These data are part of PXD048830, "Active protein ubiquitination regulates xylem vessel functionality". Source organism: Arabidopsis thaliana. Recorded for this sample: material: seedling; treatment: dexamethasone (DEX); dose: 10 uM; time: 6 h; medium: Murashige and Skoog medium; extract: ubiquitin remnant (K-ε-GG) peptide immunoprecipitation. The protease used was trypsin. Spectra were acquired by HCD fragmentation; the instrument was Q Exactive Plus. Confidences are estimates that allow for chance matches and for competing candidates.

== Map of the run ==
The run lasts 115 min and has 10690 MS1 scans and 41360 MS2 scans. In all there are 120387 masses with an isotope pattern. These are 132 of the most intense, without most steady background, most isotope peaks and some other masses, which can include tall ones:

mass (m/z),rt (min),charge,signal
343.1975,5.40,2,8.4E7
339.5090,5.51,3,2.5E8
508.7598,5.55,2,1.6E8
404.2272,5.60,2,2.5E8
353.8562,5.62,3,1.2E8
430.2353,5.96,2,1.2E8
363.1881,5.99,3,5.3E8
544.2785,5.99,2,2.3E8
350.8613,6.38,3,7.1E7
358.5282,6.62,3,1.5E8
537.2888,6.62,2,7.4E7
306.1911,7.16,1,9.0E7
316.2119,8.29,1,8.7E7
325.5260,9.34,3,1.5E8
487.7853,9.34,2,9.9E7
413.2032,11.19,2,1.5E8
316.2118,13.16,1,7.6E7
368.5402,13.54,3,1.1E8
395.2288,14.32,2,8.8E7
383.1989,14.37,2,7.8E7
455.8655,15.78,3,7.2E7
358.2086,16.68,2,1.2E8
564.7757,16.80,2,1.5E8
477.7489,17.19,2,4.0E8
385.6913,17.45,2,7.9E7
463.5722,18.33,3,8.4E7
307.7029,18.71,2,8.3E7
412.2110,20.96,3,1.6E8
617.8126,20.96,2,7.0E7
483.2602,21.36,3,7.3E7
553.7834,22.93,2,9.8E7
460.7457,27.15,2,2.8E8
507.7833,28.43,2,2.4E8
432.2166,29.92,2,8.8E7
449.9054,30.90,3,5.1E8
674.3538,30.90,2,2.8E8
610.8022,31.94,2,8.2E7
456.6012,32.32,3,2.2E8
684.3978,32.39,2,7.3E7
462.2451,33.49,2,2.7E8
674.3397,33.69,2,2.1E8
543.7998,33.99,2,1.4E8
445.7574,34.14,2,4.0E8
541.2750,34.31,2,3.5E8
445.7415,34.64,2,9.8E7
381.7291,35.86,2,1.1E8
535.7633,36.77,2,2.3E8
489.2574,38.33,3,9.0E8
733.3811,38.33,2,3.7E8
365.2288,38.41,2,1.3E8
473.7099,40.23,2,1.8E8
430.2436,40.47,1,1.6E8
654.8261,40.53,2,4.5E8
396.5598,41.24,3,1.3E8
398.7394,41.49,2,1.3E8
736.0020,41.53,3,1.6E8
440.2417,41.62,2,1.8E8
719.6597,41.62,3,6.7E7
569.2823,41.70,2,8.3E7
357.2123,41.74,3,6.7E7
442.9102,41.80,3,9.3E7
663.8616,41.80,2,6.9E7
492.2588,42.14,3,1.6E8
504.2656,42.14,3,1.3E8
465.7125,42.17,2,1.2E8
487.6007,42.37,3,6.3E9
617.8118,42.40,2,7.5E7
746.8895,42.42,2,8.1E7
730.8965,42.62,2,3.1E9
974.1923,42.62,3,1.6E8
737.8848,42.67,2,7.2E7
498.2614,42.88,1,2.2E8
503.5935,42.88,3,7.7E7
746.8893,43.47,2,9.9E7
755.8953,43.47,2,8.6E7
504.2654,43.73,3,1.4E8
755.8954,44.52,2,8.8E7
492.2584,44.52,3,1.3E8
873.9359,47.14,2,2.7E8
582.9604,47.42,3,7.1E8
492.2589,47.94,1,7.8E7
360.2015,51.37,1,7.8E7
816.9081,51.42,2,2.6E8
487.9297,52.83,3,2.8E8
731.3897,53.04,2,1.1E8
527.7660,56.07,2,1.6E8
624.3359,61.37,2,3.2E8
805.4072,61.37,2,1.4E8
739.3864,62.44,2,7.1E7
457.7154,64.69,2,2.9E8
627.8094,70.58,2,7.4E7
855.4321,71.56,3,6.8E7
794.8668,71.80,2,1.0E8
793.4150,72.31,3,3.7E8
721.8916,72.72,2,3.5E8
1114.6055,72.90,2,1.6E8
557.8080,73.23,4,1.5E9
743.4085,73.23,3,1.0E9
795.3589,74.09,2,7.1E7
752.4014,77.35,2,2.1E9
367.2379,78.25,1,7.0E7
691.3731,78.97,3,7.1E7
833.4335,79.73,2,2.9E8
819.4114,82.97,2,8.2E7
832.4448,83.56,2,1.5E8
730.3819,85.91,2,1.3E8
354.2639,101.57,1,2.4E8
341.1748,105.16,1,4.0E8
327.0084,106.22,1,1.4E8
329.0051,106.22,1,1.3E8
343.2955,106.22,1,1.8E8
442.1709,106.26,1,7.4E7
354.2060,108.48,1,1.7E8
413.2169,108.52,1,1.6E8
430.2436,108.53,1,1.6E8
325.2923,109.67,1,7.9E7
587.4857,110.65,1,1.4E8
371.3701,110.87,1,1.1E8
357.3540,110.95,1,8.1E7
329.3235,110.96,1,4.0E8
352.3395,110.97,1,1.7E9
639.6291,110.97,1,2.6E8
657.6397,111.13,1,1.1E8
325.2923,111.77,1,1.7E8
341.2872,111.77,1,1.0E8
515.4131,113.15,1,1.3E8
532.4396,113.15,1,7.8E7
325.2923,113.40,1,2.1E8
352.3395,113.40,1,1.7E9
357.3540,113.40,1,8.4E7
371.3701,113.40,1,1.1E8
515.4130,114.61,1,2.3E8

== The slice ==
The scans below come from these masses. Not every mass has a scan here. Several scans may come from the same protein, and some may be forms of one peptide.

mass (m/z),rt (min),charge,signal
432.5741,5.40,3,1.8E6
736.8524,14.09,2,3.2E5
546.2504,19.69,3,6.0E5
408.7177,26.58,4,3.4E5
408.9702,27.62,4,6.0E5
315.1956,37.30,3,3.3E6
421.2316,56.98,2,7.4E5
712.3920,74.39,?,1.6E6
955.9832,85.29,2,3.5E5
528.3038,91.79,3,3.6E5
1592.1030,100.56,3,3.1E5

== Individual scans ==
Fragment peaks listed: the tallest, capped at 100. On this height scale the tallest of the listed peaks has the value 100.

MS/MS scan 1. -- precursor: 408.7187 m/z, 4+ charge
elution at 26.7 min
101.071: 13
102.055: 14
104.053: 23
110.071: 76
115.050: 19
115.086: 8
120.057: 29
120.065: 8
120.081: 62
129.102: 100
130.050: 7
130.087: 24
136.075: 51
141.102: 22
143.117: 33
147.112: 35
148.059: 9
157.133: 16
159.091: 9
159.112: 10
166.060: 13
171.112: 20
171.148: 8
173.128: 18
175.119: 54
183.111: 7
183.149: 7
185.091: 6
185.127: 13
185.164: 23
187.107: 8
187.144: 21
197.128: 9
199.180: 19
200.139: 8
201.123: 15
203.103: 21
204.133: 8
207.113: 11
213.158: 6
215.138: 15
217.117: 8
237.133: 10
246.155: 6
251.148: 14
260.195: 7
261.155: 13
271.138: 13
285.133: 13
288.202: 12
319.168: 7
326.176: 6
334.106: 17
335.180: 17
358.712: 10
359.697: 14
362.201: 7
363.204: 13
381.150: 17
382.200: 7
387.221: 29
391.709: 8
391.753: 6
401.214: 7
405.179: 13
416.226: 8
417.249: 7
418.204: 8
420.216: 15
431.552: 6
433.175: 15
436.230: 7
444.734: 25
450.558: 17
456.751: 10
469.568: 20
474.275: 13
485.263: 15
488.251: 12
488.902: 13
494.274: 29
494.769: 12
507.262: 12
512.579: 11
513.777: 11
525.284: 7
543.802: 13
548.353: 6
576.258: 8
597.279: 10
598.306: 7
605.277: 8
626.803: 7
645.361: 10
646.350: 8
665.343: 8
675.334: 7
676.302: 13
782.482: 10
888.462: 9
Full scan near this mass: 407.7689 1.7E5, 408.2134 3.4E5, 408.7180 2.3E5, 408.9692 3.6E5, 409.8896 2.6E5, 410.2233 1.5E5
Putative peptide: MSDVIVVDGK(+114.04)GNKR
Conf.: 95%
Alternative assignments: none
Source protein: Uncharacterized protein At2g15560 (At2g15560, Q9ZQF6)
Explained peaks: 104.053 immonium M, 175.119 y1, 334.106 b3, 358.712 y5^2, 387.221 y6^2, 405.179 a4, 433.175 b4, 444.734 y7^2, 474.275 y4, 485.263 y8-H2O^2, 494.274 y8^2, 543.802 y9^2, 888.462 y7

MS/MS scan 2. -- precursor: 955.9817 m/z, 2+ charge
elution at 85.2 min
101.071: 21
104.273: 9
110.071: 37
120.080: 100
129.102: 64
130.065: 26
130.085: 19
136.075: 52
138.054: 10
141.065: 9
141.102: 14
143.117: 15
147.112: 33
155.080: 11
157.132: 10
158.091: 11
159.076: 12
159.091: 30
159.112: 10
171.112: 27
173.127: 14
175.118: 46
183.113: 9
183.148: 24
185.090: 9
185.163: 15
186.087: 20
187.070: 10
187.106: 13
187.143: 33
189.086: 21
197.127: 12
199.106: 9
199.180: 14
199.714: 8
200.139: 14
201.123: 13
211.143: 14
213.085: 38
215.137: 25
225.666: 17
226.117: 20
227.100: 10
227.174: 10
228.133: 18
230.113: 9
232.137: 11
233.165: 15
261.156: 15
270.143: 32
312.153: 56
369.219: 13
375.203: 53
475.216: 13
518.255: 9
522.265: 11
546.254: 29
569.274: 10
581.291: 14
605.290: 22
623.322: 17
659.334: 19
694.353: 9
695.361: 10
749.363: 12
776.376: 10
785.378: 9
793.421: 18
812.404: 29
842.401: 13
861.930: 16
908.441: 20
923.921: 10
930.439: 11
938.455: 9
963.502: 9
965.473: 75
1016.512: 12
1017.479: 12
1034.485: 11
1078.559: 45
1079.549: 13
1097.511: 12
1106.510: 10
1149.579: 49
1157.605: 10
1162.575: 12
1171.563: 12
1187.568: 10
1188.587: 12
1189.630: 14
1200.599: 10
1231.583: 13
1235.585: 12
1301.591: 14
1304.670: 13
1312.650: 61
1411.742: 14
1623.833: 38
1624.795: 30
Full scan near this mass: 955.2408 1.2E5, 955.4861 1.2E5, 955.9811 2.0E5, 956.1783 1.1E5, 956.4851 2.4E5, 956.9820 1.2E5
Putative peptide: TSVPDVYALGDVATFPMK
Conf.: 99%
Alternative assignments: none
Source protein: Monodehydroascorbate reductase 3 (MDAR3, Q9SR59)
Explained peaks: 120.080 immonium F, 129.102 y1-H2O, 130.085 y1-NH3, 136.075 immonium Y, 147.112 y1, 189.086 b2, 270.143 b3-H2O, 312.153 internal VPD, 375.203 y3, 475.216 internal PDVY, 522.265 y4, 546.254 internal PDVYA, 581.291 b6-H2O, 623.322 y5, 659.334 internal PDVYAL, 694.353 y6, 793.421 y7, 812.404 y15^2, 861.930 y16^2, 908.441 y8, 965.473 y9, 1078.559 y10, 1149.579 y11, 1312.650 y12, 1411.742 y13, 1623.833 y15

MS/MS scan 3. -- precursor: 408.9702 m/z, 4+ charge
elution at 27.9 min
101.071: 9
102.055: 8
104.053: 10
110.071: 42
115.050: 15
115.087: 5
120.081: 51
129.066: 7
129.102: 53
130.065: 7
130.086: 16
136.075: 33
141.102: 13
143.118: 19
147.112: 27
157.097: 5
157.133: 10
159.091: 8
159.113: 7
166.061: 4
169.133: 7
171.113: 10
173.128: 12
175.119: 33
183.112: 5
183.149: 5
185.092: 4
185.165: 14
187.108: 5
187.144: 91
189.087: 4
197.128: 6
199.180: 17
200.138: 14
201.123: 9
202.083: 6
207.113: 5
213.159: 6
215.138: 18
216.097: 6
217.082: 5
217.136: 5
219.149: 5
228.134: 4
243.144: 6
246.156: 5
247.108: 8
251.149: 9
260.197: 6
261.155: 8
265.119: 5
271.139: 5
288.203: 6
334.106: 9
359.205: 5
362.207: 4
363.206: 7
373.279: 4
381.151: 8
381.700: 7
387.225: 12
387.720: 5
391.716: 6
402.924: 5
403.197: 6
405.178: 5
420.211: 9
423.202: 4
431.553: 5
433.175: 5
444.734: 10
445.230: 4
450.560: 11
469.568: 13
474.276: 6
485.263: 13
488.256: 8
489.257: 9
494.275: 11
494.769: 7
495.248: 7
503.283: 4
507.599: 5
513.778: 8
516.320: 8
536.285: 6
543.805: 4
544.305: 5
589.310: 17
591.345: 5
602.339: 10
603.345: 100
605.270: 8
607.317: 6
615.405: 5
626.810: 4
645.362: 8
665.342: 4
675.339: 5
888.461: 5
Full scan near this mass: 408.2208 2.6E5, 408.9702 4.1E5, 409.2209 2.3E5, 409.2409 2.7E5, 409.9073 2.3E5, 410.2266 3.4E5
Putative peptide: MSDVIVVDGK(+114.04)GNKR at M+1
Conf.: 80%
Alternative assignments: MSDVIVVDGKGNK(+114.04)R at M+1 (5%)
Source protein: Uncharacterized protein At2g15560 (At2g15560, Q9ZQF6)
Explained peaks (best match): 104.053 immonium M, 175.119 y1, 334.106 b3, 387.225 y6^2, 405.178 a4, 433.175 b4, 444.734 y7^2, 474.276 y4, 485.263 y8-H2O^2, 494.275 y8^2, 543.805 y9^2, 544.305 y9^2 13C, 591.345 y10-H2O^2, 888.461 y7

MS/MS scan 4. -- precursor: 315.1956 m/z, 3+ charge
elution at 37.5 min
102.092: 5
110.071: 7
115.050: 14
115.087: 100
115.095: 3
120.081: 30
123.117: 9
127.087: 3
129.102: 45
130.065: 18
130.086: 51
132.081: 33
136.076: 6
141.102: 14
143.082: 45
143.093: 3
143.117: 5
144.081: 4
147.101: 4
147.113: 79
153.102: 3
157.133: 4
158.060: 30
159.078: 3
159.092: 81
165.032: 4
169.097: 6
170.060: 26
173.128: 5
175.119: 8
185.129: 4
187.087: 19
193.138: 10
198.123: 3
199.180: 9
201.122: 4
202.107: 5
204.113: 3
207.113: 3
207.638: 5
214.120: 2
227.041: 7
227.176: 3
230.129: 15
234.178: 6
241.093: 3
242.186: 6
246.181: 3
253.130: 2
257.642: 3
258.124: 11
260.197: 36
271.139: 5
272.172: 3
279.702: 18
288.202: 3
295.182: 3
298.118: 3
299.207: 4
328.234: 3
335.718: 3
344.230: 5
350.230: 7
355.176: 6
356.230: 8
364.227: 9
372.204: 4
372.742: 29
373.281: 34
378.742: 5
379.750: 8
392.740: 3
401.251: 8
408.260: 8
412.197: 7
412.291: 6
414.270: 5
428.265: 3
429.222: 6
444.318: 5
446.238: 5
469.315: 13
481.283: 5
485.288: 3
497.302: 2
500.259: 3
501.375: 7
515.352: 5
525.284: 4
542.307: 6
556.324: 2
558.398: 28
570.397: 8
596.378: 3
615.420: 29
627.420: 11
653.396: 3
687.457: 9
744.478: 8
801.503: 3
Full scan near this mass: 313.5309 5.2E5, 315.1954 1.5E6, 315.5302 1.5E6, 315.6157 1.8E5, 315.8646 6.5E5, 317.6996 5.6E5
Putative peptide: AAWK(+114.04)LLK
Conf.: 50%
Alternative assignments: AAWK(+114.04)ILK (50%)
Source protein: CTP synthase (AT9943_LOCUS14612, A0A7G2EX18)
Explained peaks (best match): 115.087 a2, 129.102 y1-H2O, 130.086 y1-NH3, 143.082 b2, 147.113 y1, 159.092 immonium W, 199.180 internal LL-CO, 227.176 internal LL, 230.129 internal AW-CO, 242.186 y2-H2O, 258.124 internal AW, 260.197 y2, 328.234 internal K(+114.04)L-CO, 356.230 internal K(+114.04)L, 373.281 y3, 392.740 y5-NH3^2, 401.251 y5^2, 429.222 internal WK(+114.04), 469.315 internal K(+114.04)LL, 500.259 internal AWK(+114.04), 542.307 internal WK(+114.04)L, 615.420 y4, 801.503 y5

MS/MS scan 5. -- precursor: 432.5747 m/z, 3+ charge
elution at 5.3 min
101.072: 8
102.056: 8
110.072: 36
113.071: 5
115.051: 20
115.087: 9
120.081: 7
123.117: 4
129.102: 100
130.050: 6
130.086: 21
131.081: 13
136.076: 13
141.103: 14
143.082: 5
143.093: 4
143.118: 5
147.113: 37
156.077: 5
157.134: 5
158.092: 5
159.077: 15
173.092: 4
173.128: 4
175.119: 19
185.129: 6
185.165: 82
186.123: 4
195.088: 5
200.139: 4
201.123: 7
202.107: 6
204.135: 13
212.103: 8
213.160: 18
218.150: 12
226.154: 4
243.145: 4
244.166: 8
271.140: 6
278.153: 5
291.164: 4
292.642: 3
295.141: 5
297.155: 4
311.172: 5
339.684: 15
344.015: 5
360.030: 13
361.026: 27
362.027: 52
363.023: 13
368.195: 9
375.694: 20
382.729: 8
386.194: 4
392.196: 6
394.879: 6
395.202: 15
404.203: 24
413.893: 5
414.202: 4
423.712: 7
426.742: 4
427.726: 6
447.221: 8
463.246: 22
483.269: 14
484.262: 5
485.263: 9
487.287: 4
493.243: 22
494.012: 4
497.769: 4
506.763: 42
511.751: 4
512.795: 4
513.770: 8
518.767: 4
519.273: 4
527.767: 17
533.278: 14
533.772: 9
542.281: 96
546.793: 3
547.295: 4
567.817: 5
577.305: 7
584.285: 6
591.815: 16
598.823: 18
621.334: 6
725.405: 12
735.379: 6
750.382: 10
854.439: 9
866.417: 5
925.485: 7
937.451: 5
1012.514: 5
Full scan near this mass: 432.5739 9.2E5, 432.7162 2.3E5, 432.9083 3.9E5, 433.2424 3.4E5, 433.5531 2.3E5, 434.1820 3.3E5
Putative peptide: VIASAEK(+114.04)HQAK
Conf.: 99%
Alternative assignments: none
Source protein: Hydroxyacylglutathione hydrolase cytoplasmic (GLX2-2, O24496)
Explained peaks: 101.072 immonium Q, 102.056 immonium E, 110.072 immonium H, 129.102 y1-H2O, 130.086 y1-NH3, 147.113 y1, 185.165 a2, 200.139 y2-H2O, 201.123 y2-NH3, 213.160 b2, 218.150 y2, 427.726 y6^2, 463.246 y7^2, 483.269 y4, 506.763 y8^2, 533.278 y9-H2O^2, 533.772 y9-NH3^2, 542.281 y9^2, 598.823 y10^2, 725.405 y5, 925.485 y7, 1012.514 y8

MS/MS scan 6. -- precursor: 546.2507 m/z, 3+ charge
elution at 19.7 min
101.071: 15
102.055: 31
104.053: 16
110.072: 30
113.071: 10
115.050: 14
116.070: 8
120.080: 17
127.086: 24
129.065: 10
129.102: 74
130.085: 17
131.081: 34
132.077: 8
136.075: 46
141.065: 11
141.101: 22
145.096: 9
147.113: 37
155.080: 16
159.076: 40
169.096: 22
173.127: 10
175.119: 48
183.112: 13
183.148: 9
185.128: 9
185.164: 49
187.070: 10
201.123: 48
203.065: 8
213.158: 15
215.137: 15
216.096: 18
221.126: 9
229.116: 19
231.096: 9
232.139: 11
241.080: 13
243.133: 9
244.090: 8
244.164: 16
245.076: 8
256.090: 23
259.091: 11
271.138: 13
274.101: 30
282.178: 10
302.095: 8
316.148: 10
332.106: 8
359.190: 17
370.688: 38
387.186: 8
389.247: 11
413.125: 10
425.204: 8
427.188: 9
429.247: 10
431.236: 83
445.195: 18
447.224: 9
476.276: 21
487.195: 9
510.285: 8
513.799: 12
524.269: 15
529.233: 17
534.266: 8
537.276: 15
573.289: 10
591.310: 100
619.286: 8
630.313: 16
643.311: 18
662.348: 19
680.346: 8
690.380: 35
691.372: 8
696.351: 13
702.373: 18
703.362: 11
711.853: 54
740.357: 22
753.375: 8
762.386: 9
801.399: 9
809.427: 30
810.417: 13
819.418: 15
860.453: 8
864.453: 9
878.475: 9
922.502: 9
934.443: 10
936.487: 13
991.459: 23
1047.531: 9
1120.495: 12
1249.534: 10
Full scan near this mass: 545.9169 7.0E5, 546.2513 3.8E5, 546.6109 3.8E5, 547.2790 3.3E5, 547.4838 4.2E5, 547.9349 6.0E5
Putative peptide: ASDIEEGDEVDSK(+114.04)K at M+1
Conf.: 99%
Alternative assignments: none
Source protein: Nuclear pore complex protein NUP50A (NUP50A, Q9C829)
Explained peaks: 102.055 immonium E, 129.102 y1-H2O, 130.085 y1-NH3, 131.081 a2, 141.065 b2-H2O, 147.113 y1, 159.076 b2, 256.090 b3-H2O, 274.101 b3, 302.095 internal EGD, 316.148 internal SDI, 359.190 a4, 387.186 b4, 389.247 y2, 476.276 y3, 573.289 y4-H2O, 591.310 y4, 690.380 y5, 801.399 y6-H2O, 819.418 y6, 934.443 y7, 991.459 y8, 1120.495 y9, 1249.534 y10

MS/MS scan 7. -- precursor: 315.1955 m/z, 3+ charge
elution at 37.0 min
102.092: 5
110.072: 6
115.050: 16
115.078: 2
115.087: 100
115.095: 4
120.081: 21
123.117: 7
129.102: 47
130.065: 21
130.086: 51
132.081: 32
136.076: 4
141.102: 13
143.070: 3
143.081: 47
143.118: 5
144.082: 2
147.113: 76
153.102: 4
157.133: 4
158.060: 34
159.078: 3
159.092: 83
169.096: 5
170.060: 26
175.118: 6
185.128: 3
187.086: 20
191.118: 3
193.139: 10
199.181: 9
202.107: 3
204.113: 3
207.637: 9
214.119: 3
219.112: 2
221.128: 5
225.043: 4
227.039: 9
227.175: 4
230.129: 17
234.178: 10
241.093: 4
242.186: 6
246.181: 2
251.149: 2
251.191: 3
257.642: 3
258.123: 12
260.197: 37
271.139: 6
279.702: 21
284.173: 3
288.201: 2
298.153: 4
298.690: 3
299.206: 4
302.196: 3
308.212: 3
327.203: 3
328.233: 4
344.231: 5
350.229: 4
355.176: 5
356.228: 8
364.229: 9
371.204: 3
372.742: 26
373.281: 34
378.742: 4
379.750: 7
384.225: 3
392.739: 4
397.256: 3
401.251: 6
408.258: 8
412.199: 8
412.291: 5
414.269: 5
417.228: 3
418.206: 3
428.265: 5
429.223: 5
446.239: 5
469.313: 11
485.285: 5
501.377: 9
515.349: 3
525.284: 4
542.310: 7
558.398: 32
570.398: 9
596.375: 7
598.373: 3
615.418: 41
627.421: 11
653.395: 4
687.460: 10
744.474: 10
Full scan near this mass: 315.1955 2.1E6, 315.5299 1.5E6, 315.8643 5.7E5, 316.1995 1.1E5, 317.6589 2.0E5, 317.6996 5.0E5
Putative peptide: AAWK(+114.04)LLK
Conf.: 50%
Alternative assignments: AAWK(+114.04)ILK (50%)
Source protein: CTP synthase (AT9943_LOCUS14612, A0A7G2EX18)
Explained peaks (best match): 115.087 a2, 129.102 y1-H2O, 130.086 y1-NH3, 143.081 b2, 147.113 y1, 159.092 immonium W, 199.181 internal LL-CO, 227.175 internal LL, 230.129 internal AW-CO, 242.186 y2-H2O, 258.123 internal AW, 260.197 y2, 308.212 y4^2, 328.233 internal K(+114.04)L-CO, 356.228 internal K(+114.04)L, 373.281 y3, 392.739 y5-NH3^2, 401.251 y5^2, 429.223 internal WK(+114.04), 469.313 internal K(+114.04)LL, 542.310 internal WK(+114.04)L, 615.418 y4

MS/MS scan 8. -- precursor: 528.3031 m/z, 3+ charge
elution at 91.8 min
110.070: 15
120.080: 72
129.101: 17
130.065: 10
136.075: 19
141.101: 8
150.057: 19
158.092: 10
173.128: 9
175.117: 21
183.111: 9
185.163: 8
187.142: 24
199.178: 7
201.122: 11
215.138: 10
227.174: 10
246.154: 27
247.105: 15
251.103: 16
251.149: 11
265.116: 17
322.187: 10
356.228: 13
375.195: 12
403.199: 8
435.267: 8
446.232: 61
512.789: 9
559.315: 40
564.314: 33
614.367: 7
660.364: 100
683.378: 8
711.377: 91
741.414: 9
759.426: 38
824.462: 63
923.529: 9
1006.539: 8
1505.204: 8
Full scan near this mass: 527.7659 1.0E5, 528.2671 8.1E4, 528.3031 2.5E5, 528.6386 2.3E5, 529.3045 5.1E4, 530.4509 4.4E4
Putative peptide: HLAIEFLVTLAEAR
Conf.: 99%
Alternative assignments: none
Source protein: Emb2734 (AXX17_At5g19740, A0A178UQ41)
Explained peaks: 110.070 immonium H, 120.080 immonium F, 158.092 y1-NH3, 173.128 internal VT-CO, 175.117 y1, 183.111 internal VT-H2O, 187.142 internal TL-CO, 201.122 internal VT, 215.138 internal TL, 246.154 y2, 251.149 b2, 322.187 b3, 375.195 y3, 435.267 b4, 446.232 y4, 512.789 b9^2, 559.315 y5, 564.314 b5, 660.364 y6, 683.378 a6, 711.377 b6, 741.414 y7-H2O, 759.426 y7, 824.462 b7, 923.529 b8

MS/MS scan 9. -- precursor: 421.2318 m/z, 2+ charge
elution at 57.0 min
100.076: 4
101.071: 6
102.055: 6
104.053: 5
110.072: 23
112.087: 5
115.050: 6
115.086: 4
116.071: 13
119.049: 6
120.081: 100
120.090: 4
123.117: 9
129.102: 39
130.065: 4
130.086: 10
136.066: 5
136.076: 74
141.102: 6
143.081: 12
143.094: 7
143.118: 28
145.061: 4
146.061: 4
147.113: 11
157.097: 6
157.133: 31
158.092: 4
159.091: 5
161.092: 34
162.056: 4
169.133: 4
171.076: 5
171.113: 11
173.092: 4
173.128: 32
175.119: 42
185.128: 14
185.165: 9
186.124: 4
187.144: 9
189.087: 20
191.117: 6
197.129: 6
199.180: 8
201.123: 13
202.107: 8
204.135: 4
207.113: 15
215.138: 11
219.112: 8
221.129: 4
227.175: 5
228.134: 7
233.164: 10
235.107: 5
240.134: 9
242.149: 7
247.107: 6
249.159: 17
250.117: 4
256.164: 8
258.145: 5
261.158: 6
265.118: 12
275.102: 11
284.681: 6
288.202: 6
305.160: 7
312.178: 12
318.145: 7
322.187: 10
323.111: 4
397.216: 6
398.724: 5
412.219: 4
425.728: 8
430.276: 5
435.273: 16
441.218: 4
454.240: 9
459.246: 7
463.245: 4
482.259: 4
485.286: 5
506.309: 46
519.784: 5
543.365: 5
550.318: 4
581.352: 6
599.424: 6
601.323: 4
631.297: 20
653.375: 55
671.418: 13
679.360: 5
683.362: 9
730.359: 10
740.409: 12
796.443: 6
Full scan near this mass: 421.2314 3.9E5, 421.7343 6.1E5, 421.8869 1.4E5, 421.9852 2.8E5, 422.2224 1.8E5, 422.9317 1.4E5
Putative peptide: TSFAIFR
Conf.: 99%
Alternative assignments: none
Source protein: Fatty acid amide hydrolase (FAAH, Q7XJJ7)
Explained peaks: 112.087 immonium R-NH3, 120.081 immonium F, 158.092 y1-NH3, 161.092 a2, 171.076 b2-H2O, 175.119 y1, 189.087 b2, 305.160 y2-NH3, 318.145 b3-H2O, 322.187 y2, 435.273 y3, 506.309 y4, 653.375 y5, 740.409 y6

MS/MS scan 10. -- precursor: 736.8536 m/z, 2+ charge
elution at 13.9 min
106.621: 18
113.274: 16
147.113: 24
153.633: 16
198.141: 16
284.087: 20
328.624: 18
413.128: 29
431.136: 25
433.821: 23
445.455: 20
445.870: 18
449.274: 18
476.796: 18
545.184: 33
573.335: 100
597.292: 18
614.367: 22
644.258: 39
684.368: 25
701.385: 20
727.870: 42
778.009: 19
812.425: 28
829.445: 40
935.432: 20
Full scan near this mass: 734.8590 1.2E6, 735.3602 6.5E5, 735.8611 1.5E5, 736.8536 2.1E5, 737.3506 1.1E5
Putative peptide: (+42.01)-GDSENVQQPSK(+114.04)K
Conf.: 98%
Alternative assignments: none
Source protein: Nuclear pore complex protein NUP50A (NUP50A, Q9C829)
Explained peaks: 147.113 y1, 284.087 b3-H2O, 413.128 b4-H2O, 431.136 b4, 545.184 b5, 573.335 y4, 644.258 b6, 684.368 y5-NH3, 701.385 y5, 812.425 y6-NH3, 829.445 y6

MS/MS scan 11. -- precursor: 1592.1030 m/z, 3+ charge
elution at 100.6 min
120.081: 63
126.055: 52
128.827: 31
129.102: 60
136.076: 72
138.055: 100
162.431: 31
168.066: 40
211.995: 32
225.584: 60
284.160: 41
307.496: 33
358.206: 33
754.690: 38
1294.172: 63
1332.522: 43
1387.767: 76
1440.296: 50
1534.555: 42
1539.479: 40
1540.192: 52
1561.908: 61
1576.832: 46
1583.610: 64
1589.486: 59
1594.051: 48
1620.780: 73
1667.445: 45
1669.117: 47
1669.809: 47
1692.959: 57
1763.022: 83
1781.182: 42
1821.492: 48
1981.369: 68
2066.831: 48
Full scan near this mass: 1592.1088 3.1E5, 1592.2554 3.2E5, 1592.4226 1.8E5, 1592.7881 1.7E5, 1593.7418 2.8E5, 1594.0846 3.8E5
Putative peptide: no confident match

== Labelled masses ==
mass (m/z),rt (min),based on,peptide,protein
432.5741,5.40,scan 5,VIASAEK(+114.04)HQAK,GLX2-2
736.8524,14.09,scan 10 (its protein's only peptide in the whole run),(+42.01)-GDSENVQQPSK(+114.04)K,NUP50A (rests on one peptide)
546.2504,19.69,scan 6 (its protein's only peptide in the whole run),ASDIEEGDEVDSK(+114.04)K at M+1,NUP50A (rests on one peptide)
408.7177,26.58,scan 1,MSDVIVVDGK(+114.04)GNKR,Uncharacterized protein At2g15560 (Q9ZQF6)
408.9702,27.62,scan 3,MSDVIVVDGK(+114.04)GNKR at M+1 (site uncertain),Uncharacterized protein At2g15560 (Q9ZQF6)
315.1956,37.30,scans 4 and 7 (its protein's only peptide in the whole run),AAWK(+114.04)LLK (I or L uncertain),CTP synthase (A0A7G2EX18) (rests on one peptide)
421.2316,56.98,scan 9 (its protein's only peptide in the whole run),TSFAIFR,FAAH (rests on one peptide)
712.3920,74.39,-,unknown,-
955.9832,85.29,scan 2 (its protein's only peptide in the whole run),TSVPDVYALGDVATFPMK,MDAR3 (rests on one peptide)
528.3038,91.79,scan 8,HLAIEFLVTLAEAR,Emb2734 (A0A178UQ41)
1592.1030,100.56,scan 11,unknown,-

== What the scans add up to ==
- Scans 6 and 10: 2 peptides of Nuclear pore complex protein NUP50A (NUP50A, Q9C829). These scans cover residues 2-13 and 113-126 of its 440 residues.